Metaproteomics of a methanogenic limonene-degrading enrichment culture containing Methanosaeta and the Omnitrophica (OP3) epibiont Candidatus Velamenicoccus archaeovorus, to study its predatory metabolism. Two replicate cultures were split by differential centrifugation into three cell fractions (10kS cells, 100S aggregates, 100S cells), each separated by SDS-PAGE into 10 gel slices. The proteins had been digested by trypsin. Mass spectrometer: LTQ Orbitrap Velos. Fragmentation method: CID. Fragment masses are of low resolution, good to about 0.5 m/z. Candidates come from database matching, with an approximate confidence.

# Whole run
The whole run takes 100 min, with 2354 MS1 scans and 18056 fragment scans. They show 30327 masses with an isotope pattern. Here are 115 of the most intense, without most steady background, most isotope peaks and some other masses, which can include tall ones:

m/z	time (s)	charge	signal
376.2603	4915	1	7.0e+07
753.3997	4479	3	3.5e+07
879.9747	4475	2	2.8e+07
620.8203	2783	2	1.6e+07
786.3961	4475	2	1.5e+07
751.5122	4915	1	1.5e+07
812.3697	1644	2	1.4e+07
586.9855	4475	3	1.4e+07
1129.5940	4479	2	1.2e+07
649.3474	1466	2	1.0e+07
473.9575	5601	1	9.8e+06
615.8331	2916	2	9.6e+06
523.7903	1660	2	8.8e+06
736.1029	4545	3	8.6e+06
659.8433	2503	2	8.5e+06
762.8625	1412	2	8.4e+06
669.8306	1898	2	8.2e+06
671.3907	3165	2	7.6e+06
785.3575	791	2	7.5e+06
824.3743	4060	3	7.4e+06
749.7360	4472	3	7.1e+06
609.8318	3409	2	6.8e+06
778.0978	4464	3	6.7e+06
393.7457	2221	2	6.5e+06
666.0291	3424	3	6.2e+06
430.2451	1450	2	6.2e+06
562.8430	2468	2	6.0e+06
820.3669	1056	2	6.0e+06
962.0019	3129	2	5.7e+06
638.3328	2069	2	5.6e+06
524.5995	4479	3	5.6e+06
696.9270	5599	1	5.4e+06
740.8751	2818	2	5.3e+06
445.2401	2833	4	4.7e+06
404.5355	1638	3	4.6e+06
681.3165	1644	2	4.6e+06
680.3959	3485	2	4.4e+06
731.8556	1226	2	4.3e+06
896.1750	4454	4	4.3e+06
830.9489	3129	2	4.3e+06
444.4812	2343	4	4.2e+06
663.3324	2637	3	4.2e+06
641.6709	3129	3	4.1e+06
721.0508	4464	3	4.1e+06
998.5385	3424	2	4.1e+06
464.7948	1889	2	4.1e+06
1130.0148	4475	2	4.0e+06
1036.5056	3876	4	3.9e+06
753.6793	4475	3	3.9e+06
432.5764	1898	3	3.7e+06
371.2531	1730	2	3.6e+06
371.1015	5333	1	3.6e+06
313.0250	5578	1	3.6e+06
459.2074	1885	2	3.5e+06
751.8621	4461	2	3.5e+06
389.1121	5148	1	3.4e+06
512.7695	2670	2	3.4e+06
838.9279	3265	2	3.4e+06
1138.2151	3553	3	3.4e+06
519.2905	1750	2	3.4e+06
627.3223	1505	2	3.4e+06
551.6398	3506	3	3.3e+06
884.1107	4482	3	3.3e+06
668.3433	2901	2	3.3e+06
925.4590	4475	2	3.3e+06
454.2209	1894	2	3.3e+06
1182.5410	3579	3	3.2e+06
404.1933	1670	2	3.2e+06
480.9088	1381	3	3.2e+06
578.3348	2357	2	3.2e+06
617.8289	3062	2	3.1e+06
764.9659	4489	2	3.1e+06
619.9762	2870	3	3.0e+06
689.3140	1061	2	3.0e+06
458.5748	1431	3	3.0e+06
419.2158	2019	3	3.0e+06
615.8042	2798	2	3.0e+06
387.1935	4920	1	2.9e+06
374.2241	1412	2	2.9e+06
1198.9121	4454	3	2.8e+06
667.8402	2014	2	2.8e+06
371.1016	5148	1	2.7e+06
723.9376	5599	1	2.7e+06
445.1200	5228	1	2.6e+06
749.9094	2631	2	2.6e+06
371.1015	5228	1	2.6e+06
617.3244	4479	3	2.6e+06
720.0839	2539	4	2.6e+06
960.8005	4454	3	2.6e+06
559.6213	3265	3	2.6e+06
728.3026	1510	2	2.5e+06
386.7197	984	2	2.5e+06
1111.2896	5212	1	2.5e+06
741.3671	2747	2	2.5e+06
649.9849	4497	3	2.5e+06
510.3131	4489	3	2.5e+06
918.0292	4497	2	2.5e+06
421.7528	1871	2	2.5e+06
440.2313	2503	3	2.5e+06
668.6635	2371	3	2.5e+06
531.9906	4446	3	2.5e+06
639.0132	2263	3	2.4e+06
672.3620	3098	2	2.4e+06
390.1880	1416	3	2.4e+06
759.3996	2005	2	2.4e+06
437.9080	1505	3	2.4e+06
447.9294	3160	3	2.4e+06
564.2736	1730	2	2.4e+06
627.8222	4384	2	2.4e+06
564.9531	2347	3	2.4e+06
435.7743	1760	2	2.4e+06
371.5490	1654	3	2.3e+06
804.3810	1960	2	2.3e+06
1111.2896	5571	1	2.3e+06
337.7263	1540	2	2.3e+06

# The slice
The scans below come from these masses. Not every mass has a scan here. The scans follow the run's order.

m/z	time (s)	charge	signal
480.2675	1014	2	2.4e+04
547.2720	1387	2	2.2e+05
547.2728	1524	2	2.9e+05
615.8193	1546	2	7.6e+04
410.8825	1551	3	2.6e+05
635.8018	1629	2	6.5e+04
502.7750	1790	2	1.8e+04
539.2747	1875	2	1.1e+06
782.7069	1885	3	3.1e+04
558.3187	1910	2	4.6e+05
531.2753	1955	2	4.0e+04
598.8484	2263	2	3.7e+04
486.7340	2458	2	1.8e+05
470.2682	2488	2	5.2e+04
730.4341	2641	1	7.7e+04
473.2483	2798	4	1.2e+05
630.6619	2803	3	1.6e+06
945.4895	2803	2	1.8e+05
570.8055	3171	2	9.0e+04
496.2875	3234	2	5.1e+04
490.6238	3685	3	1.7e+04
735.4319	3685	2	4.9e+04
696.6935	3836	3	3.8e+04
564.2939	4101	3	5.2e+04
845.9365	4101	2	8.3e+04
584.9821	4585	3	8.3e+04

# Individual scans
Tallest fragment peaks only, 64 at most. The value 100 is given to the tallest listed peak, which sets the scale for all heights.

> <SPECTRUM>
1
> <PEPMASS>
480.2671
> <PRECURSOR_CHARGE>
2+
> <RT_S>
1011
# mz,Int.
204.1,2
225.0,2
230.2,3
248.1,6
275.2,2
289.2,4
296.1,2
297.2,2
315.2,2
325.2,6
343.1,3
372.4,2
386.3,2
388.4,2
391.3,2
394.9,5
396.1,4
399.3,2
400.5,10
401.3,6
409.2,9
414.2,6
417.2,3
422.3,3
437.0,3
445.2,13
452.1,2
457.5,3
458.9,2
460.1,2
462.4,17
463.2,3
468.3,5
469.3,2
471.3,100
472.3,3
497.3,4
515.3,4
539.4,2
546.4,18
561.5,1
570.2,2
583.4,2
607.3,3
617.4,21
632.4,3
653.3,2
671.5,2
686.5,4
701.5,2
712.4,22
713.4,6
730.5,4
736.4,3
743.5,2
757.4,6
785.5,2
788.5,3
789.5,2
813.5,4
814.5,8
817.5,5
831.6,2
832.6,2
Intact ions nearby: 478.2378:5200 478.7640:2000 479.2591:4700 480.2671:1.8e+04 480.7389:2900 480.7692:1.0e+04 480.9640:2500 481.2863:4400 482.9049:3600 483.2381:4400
ID: AASIATGVNR
ID confidence: 99%
Also possible: -
Annotation: precursor-H2O^2+ 471.3, y7-H2O 712.4, y6 617.4, y5 546.4, y4 445.2, y8-H2O^2+ 400.5, y8^2+ 409.2, b4-H2O 325.2, b5 414.2, a9 757.4, y8 817.5, b6-H2O 497.3, y2 289.2, y7 730.5, b6 515.3, b3 230.2, y3 388.4, b8 671.5

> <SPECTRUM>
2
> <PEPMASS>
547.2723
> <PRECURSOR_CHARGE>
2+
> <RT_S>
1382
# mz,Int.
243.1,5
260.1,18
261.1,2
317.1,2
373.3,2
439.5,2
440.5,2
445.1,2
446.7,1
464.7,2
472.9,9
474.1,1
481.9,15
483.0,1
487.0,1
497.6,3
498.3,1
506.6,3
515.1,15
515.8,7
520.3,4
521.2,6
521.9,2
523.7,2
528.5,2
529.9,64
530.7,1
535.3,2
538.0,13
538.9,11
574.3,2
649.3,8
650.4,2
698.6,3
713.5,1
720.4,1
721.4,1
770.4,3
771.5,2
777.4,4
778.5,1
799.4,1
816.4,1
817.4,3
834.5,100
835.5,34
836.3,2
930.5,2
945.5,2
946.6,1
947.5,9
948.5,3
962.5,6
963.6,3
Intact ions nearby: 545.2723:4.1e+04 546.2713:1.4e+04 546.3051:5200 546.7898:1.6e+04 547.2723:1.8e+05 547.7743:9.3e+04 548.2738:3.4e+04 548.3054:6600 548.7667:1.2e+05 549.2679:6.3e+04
ID: MQGQEM(ox)ILK
ID confidence: 99%
Also possible: -
Annotation: y7 834.5, y7 isotope 835.5, b2 260.1, y8^2+ 481.9, precursor-H2O^2+ 538.0, y8-H2O^2+ 472.9, b8 947.5, y5 649.3, y8 962.5, y4 520.3, y6 777.4, b8 isotope 948.5, y8 isotope 963.6, b4 445.1, y8-NH3 945.5, y3 373.3, y5 isotope 650.4, y8-NH3 isotope 946.6, y6 isotope 778.5

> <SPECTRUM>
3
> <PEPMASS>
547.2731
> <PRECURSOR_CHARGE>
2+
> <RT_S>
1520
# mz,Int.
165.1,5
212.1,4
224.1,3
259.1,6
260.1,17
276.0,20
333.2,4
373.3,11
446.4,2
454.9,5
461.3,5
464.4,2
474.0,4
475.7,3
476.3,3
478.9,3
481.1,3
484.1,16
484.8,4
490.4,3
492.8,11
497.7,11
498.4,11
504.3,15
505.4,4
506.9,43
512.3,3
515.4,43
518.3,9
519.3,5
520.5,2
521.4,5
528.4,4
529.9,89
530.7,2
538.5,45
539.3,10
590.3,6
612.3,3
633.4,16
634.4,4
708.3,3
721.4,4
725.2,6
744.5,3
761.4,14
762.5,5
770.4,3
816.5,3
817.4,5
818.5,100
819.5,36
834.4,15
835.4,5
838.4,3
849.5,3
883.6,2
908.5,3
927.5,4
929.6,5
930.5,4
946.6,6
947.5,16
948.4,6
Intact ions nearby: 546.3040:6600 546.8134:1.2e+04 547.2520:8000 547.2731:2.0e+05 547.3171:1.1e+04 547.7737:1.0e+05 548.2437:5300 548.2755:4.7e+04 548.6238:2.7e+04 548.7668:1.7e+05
ID: M(ox)QGQEMILK
ID confidence: 99%
Also possible: -
Annotation: y7 818.5, precursor-H2O^2+ 538.5, y7 isotope 819.5, b2 276.0, y2 260.1, y5 633.4, b8 947.5, y4 504.3, b7 834.4, y6 761.4, y3 373.3, b2-NH3 259.1, b5 590.3, y8 946.6, b8 isotope 948.4, y6 isotope 762.5, b7 isotope 835.4, b7-NH3 817.4, b4 461.3, b6 721.4, y4 isotope 505.4, y5 isotope 634.4, b3 333.2, y6-NH3 744.5

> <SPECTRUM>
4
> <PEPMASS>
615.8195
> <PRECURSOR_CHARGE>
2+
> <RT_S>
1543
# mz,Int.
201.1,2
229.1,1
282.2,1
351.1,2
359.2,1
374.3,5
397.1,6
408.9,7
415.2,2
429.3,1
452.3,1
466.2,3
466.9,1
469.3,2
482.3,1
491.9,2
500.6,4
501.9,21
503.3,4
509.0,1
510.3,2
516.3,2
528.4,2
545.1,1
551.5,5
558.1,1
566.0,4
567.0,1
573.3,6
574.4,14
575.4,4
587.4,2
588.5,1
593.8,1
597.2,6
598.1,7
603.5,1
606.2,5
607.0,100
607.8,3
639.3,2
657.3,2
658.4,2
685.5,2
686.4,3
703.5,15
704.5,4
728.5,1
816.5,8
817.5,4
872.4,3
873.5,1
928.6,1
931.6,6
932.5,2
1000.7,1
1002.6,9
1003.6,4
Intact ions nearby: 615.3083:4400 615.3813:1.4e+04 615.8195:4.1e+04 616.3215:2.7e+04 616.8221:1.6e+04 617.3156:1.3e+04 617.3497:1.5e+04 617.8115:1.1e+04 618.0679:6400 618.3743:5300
ID: EVADLEAEAKR
ID confidence: 99%
Also possible: -
Annotation: precursor-H2O^2+ 607.0, y9^2+ 501.9, y6 703.5, y5 574.4, y9 1002.6, y7 816.5, y7^2+ 408.9, y8 931.6, b4-H2O 397.1, y10^2+ 551.5, y3 374.3, y6 isotope 704.5, y4 503.3, y5 isotope 575.4, y9 isotope 1003.6, y7 isotope 817.5, y8^2+ 466.2, y6-NH3 686.4, b6 657.3, y8 isotope 932.5

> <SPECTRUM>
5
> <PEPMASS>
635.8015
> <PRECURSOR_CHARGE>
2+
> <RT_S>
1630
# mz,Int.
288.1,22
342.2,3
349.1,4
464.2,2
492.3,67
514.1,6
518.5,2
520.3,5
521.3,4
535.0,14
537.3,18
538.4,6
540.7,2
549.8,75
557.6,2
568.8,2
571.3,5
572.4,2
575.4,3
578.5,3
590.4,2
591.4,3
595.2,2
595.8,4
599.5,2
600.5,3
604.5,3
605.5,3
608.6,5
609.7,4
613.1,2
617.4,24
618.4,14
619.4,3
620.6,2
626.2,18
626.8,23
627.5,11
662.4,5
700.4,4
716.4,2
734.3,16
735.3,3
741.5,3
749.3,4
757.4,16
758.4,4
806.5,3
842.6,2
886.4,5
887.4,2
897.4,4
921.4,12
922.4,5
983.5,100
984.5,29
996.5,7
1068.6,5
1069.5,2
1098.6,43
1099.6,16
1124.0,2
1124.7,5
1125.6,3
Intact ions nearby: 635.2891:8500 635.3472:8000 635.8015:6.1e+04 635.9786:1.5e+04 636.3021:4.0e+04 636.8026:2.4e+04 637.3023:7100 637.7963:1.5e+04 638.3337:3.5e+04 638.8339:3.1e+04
ID: TADPEGYYVQK
ID confidence: 99%
Also possible: -
Annotation: y8 983.5, y9^2+ 549.8, y8^2+ 492.3, y9 1098.6, y8 isotope 984.5, precursor-H2O^2+ 626.8, b3 288.1, y4 537.3, y9 isotope 1099.6, b7 734.3, y6 757.4, b9 996.5, b5 514.1, y4 isotope 538.4, b6 571.3, y4-NH3 520.3, b10 1124.7, y7 886.4, y5 700.4, b8 897.4, y6 isotope 758.4, b7 isotope 735.3, b10 isotope 1125.6, b6 isotope 572.4, b7-H2O 716.4, y7 isotope 887.4

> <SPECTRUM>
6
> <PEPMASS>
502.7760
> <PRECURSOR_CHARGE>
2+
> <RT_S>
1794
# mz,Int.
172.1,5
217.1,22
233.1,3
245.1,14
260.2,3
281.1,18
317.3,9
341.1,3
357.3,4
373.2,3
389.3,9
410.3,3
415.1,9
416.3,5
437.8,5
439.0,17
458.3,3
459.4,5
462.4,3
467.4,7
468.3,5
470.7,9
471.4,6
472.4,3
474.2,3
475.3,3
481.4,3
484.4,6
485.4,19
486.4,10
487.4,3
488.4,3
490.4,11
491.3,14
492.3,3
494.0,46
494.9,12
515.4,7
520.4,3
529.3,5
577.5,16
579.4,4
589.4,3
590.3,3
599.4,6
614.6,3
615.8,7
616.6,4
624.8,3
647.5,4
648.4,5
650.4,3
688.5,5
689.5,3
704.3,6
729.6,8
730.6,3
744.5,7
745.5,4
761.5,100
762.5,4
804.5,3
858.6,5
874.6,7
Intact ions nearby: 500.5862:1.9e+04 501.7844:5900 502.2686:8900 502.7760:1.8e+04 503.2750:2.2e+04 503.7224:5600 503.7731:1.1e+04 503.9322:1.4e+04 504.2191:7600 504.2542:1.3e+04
ID: AGM(ox)DVVVGLK
ID confidence: 99%
Also possible: -
Annotation: precursor-H2O^2+ 494.0, y8^2+ 439.0, b5 490.4, y3 317.3, y7 729.6, y5 515.4, b7 688.5, y7 isotope 730.6, y2 260.2, b6 589.4, y6 614.6, b7 isotope 689.5, b4-H2O 373.2

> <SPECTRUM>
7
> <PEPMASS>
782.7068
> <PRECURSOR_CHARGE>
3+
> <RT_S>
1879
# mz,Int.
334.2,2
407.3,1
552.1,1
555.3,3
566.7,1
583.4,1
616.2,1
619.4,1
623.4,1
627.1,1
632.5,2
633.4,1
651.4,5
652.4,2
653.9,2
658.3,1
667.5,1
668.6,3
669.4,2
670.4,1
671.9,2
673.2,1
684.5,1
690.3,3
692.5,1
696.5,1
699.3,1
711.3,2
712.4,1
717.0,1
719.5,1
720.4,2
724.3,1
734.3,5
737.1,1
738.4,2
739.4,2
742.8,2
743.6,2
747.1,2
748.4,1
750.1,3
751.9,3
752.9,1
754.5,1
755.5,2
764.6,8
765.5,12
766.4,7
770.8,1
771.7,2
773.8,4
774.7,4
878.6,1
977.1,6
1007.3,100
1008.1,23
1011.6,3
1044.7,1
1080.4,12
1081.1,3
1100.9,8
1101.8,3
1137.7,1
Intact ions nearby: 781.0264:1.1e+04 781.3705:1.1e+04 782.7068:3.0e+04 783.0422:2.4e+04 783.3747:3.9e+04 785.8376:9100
ID: ALGLDYDMEAPYQFGRTQNR isolated at M+1
ID confidence: 35%
Also possible: -
Annotation: nothing assigned

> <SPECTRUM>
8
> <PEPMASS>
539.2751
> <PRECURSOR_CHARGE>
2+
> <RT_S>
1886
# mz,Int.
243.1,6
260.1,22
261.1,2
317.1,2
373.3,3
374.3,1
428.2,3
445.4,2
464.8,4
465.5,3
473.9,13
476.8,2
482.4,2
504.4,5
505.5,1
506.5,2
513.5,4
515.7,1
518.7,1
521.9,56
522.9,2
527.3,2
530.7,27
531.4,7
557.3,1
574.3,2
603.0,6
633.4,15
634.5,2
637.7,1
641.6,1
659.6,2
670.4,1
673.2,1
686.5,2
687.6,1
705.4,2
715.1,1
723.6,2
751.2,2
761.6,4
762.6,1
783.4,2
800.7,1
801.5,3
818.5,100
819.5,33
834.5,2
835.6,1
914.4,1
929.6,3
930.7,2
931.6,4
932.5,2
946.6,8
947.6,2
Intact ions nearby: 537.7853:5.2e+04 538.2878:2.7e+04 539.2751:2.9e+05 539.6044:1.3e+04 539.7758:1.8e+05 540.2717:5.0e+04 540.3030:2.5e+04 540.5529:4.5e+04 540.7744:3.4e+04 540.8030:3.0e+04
Compared with scan 2, this peptide measures about 15.99 Da lighter. Recurring here: that scan's b2, b4 and y3. Moved by the same mass: scan 2's b8 to 931.6, y4 to 504.4, y5 to 633.4, y6 to 761.6, y7 to 818.5.
ID: MQGQEMILK
ID confidence: 99%
Also possible: -
Annotation: y7 818.5, y7 isotope 819.5, precursor-H2O^2+ 530.7, b2 260.1, y5 633.4, y8^2+ 473.9, y8 946.6, y4 504.4, y6 761.6, b8 931.6, y8-NH3 929.6, y3 373.3, b4-NH3 428.2, y8 isotope 947.6, y5 isotope 634.5, b4 445.4, b8 isotope 932.5, y8-NH3 isotope 930.7, y4 isotope 505.5, y6 isotope 762.6

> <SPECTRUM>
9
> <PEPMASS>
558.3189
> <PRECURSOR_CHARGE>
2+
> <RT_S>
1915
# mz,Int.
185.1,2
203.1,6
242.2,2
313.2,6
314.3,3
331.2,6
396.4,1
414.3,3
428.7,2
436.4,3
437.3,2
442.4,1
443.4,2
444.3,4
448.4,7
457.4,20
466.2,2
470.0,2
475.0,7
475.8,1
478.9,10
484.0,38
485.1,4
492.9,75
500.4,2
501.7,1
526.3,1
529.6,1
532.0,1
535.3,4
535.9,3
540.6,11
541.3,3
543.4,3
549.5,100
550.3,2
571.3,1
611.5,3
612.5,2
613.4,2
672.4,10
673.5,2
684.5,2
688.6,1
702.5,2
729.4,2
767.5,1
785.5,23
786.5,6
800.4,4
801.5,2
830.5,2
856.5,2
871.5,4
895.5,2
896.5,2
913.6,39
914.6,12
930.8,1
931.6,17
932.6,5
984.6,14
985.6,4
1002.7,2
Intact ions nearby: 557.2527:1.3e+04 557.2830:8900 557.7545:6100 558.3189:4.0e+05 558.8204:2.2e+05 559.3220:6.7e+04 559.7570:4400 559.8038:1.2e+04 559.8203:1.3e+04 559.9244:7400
ID: IATKEEIQAI
ID confidence: 99%
Also possible: -
Annotation: precursor-H2O^2+ 549.5, b9^2+ or y9-H2O^2+ 492.9, b8 913.6, b9-H2O^2+ 484.0, b7 785.5, b8^2+ or y8-H2O^2+ 457.4, y8 931.6, b9 984.6, b6 672.4, y2 203.1, y3-H2O 313.2, y3 331.2, b7 isotope 786.5, y8 isotope 932.6, y4 444.3, b4 414.3, b5 543.4, y6-H2O 684.5, b8-H2O 895.5, y9 1002.7, b6 isotope 673.5, y7 830.5

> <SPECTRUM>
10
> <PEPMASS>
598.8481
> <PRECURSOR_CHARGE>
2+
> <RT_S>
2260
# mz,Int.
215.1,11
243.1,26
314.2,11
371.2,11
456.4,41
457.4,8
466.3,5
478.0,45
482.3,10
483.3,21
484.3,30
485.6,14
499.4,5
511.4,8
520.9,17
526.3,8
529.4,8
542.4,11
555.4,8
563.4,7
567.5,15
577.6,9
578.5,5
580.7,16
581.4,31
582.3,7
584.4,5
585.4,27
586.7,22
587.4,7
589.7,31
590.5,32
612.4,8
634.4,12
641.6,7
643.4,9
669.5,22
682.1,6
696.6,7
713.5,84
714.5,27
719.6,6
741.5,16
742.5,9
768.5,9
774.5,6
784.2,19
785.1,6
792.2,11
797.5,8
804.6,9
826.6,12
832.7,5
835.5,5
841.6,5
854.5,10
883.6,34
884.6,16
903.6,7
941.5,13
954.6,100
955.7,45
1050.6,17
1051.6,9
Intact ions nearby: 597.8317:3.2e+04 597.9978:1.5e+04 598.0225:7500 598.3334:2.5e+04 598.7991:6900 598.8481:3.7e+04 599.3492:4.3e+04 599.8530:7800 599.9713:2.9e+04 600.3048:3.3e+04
ID: IEAGIQEPVLK
ID confidence: 99%
Also possible: -
Annotation: y9 954.6, y6 713.5, y9^2+ 478.0, y9 isotope 955.7, y4 456.4, y8 883.6, precursor-H2O^2+ 589.7, b5 484.3, y6 isotope 714.5, y5 585.4, b2 243.1, b10 1050.6, b7 741.5, y8 isotope 884.6, y7 826.6, b3 314.2, y10^2+ 542.4, a2 215.1, b4 371.2, b7 isotope 742.5, b10 isotope 1051.6, y4 isotope 457.4, b6 612.4, a6 584.4, b5-H2O 466.3

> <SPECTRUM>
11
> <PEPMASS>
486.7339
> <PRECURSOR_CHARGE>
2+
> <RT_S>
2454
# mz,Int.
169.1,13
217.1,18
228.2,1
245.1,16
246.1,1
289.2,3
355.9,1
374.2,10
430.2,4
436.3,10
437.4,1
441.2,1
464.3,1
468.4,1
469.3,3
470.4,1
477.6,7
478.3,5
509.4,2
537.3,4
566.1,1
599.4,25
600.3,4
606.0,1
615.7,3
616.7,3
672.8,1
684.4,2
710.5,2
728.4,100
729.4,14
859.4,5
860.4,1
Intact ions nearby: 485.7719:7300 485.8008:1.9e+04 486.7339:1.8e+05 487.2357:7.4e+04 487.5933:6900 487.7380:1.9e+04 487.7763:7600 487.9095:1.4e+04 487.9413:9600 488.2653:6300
ID: LMEYFNR
ID confidence: 99%
Also possible: -
Annotation: y5 728.4, y4 599.4, a2 217.1, b2 245.1, y5 isotope 729.4, y3 436.3, b3 374.2, precursor-H2O^2+ 477.6, y6 859.4, y6^2+ 430.2, b4 537.3, y4 isotope 600.3, y2 289.2, b5 684.4, y6 isotope 860.4, y3 isotope 437.4

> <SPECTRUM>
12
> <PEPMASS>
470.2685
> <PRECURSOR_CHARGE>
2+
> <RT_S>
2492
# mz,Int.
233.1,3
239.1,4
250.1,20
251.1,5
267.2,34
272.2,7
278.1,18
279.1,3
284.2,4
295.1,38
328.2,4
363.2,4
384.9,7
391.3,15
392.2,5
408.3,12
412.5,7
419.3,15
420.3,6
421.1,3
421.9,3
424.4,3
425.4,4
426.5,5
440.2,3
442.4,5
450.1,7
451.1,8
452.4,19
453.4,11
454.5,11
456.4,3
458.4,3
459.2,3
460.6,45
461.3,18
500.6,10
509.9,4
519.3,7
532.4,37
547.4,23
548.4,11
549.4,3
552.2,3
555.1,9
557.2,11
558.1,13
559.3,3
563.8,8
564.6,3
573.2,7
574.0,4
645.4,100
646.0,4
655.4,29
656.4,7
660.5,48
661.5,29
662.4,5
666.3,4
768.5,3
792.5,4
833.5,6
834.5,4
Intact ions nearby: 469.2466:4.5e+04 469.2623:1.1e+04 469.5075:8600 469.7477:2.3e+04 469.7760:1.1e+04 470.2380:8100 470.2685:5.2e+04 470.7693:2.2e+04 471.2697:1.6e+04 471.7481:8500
ID: unknown

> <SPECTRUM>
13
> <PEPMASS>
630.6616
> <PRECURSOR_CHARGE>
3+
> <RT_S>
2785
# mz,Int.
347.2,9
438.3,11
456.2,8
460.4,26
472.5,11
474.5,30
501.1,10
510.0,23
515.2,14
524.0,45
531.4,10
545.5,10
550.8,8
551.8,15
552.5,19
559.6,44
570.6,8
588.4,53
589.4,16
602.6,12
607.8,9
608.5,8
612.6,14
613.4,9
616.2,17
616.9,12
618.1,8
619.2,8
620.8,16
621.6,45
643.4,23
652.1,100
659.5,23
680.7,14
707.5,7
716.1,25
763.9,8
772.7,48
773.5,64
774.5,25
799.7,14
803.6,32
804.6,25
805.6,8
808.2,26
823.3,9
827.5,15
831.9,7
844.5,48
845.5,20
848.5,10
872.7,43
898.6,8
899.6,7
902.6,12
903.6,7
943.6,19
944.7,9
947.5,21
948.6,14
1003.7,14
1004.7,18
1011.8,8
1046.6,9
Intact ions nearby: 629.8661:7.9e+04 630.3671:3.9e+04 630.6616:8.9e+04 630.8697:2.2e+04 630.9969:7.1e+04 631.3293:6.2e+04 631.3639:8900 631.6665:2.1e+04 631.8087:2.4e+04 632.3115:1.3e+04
ID: GRELNYDVVANAGALAEK
ID confidence: 99%
Also possible: -
Annotation: b12^2+ 652.1, y8 773.5, y6 588.4, y9 844.5, b15^2+ 772.7, b9^2+ 524.0, b10^2+ 559.6, b17^2+ 872.7, b8^2+ 474.5, b16^2+ 808.2, y4 460.4, b14^2+ 716.1, y7 659.5, b8 947.5, y9 isotope 845.5, y10 943.6, y6 isotope 589.4, y9-NH3 827.5, b13^2+ 680.7, b8 isotope 948.6, y10^2+ 472.5, b4-H2O 438.3, b7 848.5, y5 531.4, y3 347.2, b9 1046.6, y10 isotope 944.7, b4 456.2

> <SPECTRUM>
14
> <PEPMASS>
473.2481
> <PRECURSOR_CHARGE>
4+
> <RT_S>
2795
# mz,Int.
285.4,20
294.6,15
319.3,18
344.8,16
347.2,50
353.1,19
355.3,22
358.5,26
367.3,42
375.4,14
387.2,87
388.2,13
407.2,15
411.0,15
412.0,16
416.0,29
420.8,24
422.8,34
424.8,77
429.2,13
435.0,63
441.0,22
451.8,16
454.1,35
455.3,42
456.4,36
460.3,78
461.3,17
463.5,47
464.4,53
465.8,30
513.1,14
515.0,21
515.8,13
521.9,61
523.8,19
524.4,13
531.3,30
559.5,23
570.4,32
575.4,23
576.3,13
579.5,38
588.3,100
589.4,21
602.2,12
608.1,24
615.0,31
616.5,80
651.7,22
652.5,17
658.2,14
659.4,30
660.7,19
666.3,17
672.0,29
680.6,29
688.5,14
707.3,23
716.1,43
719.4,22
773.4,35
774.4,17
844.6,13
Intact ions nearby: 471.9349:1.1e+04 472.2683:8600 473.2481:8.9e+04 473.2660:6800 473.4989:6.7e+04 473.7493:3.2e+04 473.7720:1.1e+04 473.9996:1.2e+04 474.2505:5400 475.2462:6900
Same neutral mass as scan 13, at another charge and at about the same time. The peaks in common include scan 13's b14^2+, y3, y4, y5, y6, y7, y8 and y9.
ID: GRELNYDVVANAGALAEK
ID confidence: 99%
Also possible: -
Annotation: y6 588.3, y8^2+ 387.2, b11^2+ 616.5, y4 460.3, b7^2+ 424.8, y11^2+ 521.9, y3 347.2, b14^2+ 716.1, b6^2+ 367.3, y12^2+ 579.5, y8 773.4, y9^2+ 422.8, y7 659.4, y5 531.3, b13^2+ 680.6, b10^2+ 559.5, y6 isotope 589.4, b9^2+ 523.8, y4 isotope 461.3, y9 844.6

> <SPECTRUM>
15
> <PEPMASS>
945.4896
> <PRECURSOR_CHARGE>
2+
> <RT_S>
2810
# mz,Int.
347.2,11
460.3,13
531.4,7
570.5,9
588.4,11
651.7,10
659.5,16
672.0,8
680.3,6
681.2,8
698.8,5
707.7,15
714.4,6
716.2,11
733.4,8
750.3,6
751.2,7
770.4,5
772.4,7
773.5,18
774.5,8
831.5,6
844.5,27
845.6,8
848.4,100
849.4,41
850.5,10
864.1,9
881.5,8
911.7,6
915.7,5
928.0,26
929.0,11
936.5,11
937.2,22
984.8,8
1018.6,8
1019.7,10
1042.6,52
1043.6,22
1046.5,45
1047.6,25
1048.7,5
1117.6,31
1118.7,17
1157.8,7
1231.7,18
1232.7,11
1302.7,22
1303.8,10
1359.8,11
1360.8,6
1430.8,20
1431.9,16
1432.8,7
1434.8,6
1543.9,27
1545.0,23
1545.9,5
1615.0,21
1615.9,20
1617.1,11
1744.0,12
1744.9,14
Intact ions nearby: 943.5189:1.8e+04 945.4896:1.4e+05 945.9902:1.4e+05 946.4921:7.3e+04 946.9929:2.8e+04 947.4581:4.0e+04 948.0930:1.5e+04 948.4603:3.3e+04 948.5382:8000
The same neutral mass as scan 14, at another charge and at about the same time. The peaks in common include scan 14's b13^2+, y3, y4, y5, y6, y7, y8 and y9.
ID: GRELNYDVVANAGALAEK
ID confidence: 99%
Also possible: -
Annotation: b7 848.4, y11 1042.6, b9 1046.5, b7 isotope 849.4, b10 1117.6, b15 1543.9, y9 844.5, b9 isotope 1047.6, b15 isotope 1545.0, y11 isotope 1043.6, b12 1302.7, b16 1615.0, b16 isotope 1615.9, b14 1430.8, y8 773.5, b11 1231.7, b10 isotope 1118.7, y7 659.5, b14 isotope 1431.9, b17 isotope 1744.9, y4 460.3, b17 1744.0, precursor-H2O^2+ 936.5, y6 588.4, b13 1359.8, y3 347.2, b11 isotope 1232.7, b12 isotope 1303.8, b5 or y12-H2O^2+ 570.5, y9 isotope 845.6, a9 1018.6, b6 733.4, y12 1157.8, b15^2+ 772.4, y5 531.4, b13 isotope 1360.8, y14 1434.8, b7-NH3 831.5, b13^2+ 680.3

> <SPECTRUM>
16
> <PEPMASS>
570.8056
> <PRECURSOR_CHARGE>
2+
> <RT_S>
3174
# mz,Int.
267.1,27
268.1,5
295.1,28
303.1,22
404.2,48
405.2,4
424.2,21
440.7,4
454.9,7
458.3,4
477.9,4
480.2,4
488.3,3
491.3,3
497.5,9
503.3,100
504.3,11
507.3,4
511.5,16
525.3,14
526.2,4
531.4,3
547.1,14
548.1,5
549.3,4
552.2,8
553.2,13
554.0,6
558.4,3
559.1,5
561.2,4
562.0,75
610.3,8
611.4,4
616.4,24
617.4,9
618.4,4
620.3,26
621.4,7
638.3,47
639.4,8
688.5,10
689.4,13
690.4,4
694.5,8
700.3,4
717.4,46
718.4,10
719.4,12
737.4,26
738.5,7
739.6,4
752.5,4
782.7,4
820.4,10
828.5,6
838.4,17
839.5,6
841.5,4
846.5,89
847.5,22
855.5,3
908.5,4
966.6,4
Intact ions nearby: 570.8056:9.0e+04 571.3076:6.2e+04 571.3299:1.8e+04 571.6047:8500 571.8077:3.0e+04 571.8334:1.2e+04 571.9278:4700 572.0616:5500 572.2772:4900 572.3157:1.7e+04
ID: FFETLVTGAR
ID confidence: 99%
Also possible: -
Annotation: y5 503.3, y8 846.5, precursor-H2O^2+ 562.0, y4 404.2, b5 638.3, y7 717.4, b2 295.1, a2 267.1, b6 737.4, b5-H2O 620.3, y6 616.4, y3 303.1, y8 isotope 847.5, b3 424.2, b7 838.4, b4 525.3, b6-H2O 719.4, y5 isotope 504.3, y7 isotope 718.4, b7-H2O 820.4, y9^2+ 497.5, y6 isotope 617.4, a5 610.3, b5 isotope 639.4, b6 isotope 738.5, b5-H2O isotope 621.4, b7 isotope 839.5, y8-H2O 828.5, b4-H2O 507.3, y4 isotope 405.2, b4 isotope 526.2, b9 966.6

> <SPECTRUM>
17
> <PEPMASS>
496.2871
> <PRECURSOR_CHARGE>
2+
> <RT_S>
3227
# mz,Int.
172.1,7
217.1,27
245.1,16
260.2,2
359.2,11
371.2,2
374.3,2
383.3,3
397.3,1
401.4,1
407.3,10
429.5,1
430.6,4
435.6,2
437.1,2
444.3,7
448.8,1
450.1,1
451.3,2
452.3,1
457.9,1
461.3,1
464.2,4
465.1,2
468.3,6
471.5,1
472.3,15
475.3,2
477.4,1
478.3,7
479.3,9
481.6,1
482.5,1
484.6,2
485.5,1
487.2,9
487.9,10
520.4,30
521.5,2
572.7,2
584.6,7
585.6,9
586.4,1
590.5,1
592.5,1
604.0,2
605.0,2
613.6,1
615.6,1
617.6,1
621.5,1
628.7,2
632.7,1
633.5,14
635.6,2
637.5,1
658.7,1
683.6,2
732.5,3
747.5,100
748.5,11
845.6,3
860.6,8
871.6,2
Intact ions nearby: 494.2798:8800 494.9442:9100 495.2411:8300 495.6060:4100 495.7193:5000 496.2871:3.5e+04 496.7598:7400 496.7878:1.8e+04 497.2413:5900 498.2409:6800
ID: MINILM(ox)IK
ID confidence: 99%
Also possible: -
Annotation: y6 747.5, y4 520.4, a2 217.1, b2 245.1, b4 472.3, y5 633.5, b3 359.2, y6 isotope 748.5, y3 407.3, precursor-H2O^2+ 487.2, b5 585.6, y7 860.6, a4 444.3, b6 732.5, b7 845.6, y6^2+ 374.3, y2 260.2, y4 isotope 521.5, b5 isotope 586.4

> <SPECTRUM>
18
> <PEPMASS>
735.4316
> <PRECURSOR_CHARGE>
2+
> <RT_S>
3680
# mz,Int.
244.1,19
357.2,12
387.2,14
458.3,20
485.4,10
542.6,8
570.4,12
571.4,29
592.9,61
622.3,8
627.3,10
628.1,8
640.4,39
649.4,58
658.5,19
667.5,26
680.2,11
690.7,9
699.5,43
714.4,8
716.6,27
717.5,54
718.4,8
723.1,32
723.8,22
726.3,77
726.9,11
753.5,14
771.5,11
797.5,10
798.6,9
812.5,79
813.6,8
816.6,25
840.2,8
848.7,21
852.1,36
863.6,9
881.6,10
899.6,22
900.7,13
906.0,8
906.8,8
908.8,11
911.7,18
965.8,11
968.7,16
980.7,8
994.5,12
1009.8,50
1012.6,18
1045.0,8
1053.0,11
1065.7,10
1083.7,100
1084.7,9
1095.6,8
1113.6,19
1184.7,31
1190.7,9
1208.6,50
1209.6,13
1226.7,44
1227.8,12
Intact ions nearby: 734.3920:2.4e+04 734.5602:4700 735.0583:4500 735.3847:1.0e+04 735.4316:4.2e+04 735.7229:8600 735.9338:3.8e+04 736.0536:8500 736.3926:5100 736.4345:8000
ID: ATLTN(deam)GVLQITLPK
ID confidence: 99%
Also possible: -
Annotation: y10 1083.7, y7 812.5, precursor-H2O^2+ 726.3, y11^2+ 592.9, y12^2+ 649.4, b12 1226.7, y6 699.5, b7-H2O or y12-H2O^2+ 640.4, y11 1184.7, y5 571.4, b9 899.6, y4 458.3, y2 244.1, b7 658.5, b11 1113.6, b10 1012.6, y8 911.7, y9 968.7, b4 387.2, b8-H2O 753.5, b9 isotope 900.7, b10-H2O 994.5, b12 isotope 1227.8, y3 357.2, b8 771.5, y10 isotope 1084.7, b11-H2O 1095.6, y7 isotope 813.6, y10^2+ 542.6

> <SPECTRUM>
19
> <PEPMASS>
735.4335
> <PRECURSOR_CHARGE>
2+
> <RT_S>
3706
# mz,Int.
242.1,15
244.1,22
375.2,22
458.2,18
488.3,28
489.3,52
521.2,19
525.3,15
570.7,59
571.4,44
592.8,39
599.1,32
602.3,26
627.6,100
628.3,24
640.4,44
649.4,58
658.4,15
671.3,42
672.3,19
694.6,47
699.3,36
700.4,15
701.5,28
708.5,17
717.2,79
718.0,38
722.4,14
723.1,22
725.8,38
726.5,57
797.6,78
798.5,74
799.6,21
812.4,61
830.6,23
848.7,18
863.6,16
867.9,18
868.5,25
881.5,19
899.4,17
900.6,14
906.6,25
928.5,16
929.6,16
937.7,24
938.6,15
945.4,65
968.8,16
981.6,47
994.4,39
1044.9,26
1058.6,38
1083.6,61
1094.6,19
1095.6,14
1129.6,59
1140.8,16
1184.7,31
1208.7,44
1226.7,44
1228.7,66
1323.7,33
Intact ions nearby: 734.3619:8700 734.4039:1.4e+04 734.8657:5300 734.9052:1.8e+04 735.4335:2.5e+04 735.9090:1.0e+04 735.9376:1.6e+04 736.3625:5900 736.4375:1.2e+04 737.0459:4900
Same precursor as scan 18 and at about the same time. The peaks in common include scan 18's y5, y6, y7, y9, y10, y11, y11^2+ and y12^2+.
ID: ATLTN(deam)GVLQITLPK
ID confidence: 98%
Also possible: -
Annotation: y7 812.4, y10 1083.6, y12^2+ 649.4, precursor-H2O^2+ 726.5, b12-H2O 1208.7, y5 571.4, b12 1226.7, b7-H2O or y12-H2O^2+ 640.4, y11^2+ 592.8, y6 699.3, b13 1323.7, y11 1184.7, y2 244.1, b9-H2O 881.5, y4 458.2, b9 899.4, y9 968.8, b7 658.4, y6 isotope 700.4

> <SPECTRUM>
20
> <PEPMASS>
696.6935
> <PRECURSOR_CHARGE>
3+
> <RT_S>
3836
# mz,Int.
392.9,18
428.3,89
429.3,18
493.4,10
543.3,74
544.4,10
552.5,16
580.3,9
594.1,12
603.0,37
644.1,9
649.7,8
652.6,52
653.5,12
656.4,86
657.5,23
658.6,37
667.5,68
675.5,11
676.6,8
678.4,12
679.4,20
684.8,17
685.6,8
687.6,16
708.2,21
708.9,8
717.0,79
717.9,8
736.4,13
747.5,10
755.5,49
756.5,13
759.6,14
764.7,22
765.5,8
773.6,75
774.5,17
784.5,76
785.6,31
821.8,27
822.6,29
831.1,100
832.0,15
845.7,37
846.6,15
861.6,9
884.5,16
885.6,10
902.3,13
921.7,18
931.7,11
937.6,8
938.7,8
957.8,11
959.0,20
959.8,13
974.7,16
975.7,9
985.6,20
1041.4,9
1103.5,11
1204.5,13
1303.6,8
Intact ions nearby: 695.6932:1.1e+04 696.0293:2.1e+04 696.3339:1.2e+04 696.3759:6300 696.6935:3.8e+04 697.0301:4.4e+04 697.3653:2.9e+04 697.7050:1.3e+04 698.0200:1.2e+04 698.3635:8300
ID: VFGKWENIETEVLDPGVR
ID confidence: 99%
Also possible: -
Annotation: b14^2+ 831.1, y4 428.3, y6 656.4, b12^2+ 717.0, b13^2+ 773.6, y5 543.3, b11^2+ 667.5, y7 755.5, b10^2+ 603.0, b11-H2O^2+ 658.6, y6 isotope 657.5, y9 985.6, y16^2+ 921.7, y4 isotope 429.3, b9^2+ 552.5, y8 884.5, b8 974.7, y13^2+ 736.4, b10 1204.5, y7 isotope 756.5, b17^2+ 957.8, b9 1103.5, y5 isotope 544.4, y8 isotope 885.6, b6 747.5, y9^2+ 493.4, b7 861.6, b8 isotope 975.7

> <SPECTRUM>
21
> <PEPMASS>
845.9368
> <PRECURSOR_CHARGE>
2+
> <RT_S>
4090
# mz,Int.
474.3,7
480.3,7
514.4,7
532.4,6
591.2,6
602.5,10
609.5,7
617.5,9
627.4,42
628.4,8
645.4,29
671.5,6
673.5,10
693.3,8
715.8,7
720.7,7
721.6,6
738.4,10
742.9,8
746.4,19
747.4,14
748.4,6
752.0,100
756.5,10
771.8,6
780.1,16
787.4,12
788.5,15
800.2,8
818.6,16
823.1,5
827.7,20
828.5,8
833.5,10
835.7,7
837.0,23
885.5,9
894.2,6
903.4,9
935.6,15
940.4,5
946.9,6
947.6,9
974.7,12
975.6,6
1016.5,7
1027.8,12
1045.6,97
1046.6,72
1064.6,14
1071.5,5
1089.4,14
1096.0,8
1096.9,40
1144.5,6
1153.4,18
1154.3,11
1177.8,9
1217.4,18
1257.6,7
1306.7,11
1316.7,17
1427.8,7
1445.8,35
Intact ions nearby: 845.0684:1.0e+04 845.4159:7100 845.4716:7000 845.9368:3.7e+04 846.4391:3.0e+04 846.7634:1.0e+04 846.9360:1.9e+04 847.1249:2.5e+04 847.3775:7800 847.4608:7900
ID: STPVELEFWQVEKV
ID confidence: 99%
Also possible: -
Annotation: y12^2+ 752.0, b6 627.4, b12 1445.8, precursor-H2O^2+ 837.0, b11 1316.7, y6 788.5, y7 935.6, y8 1064.6, y10 1306.7, b7-H2O 738.4, y5 602.5, b7 756.5, b8 903.4, y9 1177.8, b8-H2O 885.5, b6 isotope 628.4, b12-H2O 1427.8, y4 474.3, b6-H2O 609.5, b5 514.4

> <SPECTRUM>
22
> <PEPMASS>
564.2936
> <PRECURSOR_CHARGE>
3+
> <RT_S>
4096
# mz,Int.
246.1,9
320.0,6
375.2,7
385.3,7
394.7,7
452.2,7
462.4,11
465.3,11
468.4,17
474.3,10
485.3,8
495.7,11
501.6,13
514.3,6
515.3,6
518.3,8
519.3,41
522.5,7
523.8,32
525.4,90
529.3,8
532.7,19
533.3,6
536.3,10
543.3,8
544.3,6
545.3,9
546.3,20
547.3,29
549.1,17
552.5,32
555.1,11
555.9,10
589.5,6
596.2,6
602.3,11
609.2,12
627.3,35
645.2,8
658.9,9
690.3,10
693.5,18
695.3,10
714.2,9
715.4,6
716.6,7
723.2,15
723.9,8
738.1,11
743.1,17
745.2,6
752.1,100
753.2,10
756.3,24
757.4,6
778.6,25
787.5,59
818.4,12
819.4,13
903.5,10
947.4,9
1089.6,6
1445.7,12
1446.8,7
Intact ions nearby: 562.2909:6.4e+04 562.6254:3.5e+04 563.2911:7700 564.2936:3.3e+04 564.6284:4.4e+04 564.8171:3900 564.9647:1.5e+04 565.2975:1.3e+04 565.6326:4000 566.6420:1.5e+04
Same neutral mass as scan 21, at another charge and at about the same time. Recurring here: that scan's b5, b6, b7, b8, b12, y4, y5 and y12^2+.
ID: STPVELEFWQVEKV
ID confidence: 99%
Also possible: -
Annotation: y12^2+ 752.1, b13^2+ 787.5, b6 627.3, y8-H2O^2+ 523.8, b13-H2O^2+ 778.6, b7 756.3, y8^2+ 532.7, y12-H2O^2+ 743.1, y7^2+ 468.4, b12^2+ 723.2, b10^2+ or b6-H2O 609.2, b12 1445.7, y5 602.3, y4 474.3, b9-H2O^2+ 536.3, b8 903.5, y2 246.1, b11^2+ 658.9, b9^2+ 545.3, b8^2+ 452.2, y6^2+ 394.7, b4 385.3, b12 isotope 1446.8, y3 375.2, b7 isotope 757.4, b5 514.3, y9^2+ 589.5, b9 1089.6

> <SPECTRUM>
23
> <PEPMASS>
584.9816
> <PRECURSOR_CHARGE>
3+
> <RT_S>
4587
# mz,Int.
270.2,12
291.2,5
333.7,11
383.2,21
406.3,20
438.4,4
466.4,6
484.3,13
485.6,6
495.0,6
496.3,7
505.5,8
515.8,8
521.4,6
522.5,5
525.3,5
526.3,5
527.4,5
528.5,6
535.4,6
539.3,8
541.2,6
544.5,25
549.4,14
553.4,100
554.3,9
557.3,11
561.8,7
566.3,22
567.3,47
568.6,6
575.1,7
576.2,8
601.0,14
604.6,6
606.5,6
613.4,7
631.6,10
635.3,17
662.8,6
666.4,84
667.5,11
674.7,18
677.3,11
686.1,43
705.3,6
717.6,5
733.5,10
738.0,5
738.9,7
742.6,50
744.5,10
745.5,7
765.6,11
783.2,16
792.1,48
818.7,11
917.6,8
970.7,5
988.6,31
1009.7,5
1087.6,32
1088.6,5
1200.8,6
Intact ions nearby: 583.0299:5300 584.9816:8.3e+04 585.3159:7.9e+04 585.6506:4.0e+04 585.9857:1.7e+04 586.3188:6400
ID: GLVITFLDEVLFDSGK
ID confidence: 90%
Also possible: -
Annotation: y5 553.4, y6 666.4, y13^2+ 742.6, y14^2+ 792.1, y12^2+ 686.1, b10 1087.6, b9 988.6, b10^2+ 544.5, b4 or y7^2+ 383.2, y4 406.3, b12^2+ 674.7, y11^2+ 635.3, y14-H2O^2+ 783.2, b11^2+ 601.0, b5 484.3, b3 270.2, y7 765.6, y6^2+ 333.7, y6 isotope 667.5, y13-H2O^2+ 733.5, b6 631.6, b7 744.5, y5 isotope 554.3, y9^2+ 505.5, b6-H2O 613.4, y10^2+ 561.8, y9-H2O^2+ 496.3, b9^2+ 495.0, b11 1200.8, b5-H2O 466.4, y3 291.2, b10 isotope 1088.6, b9-H2O 970.7, y9 1009.7

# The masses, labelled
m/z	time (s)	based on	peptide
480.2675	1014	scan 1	AASIATGVNR
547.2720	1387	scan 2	MQGQEM(ox)ILK
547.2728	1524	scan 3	M(ox)QGQEMILK
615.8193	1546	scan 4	EVADLEAEAKR
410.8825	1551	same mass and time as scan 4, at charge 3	EVADLEAEAKR
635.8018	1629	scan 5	TADPEGYYVQK
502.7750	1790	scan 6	AGM(ox)DVVVGLK
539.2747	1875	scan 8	MQGQEMILK
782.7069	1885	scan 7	ALGLDYDMEAPYQFGRTQNR isolated at M+1 (only a guess)
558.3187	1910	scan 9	IATKEEIQAI
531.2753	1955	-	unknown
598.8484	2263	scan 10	IEAGIQEPVLK
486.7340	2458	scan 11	LMEYFNR
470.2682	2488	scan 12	unknown
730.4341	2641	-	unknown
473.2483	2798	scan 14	GRELNYDVVANAGALAEK
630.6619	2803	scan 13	GRELNYDVVANAGALAEK
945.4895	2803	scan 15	GRELNYDVVANAGALAEK
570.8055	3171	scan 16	FFETLVTGAR
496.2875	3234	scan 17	MINILM(ox)IK
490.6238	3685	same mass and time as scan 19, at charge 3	ATLTN(deam)GVLQITLPK
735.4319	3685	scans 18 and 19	ATLTN(deam)GVLQITLPK
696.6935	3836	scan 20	VFGKWENIETEVLDPGVR
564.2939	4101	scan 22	STPVELEFWQVEKV
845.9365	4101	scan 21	STPVELEFWQVEKV
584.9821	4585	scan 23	GLVITFLDEVLFDSGK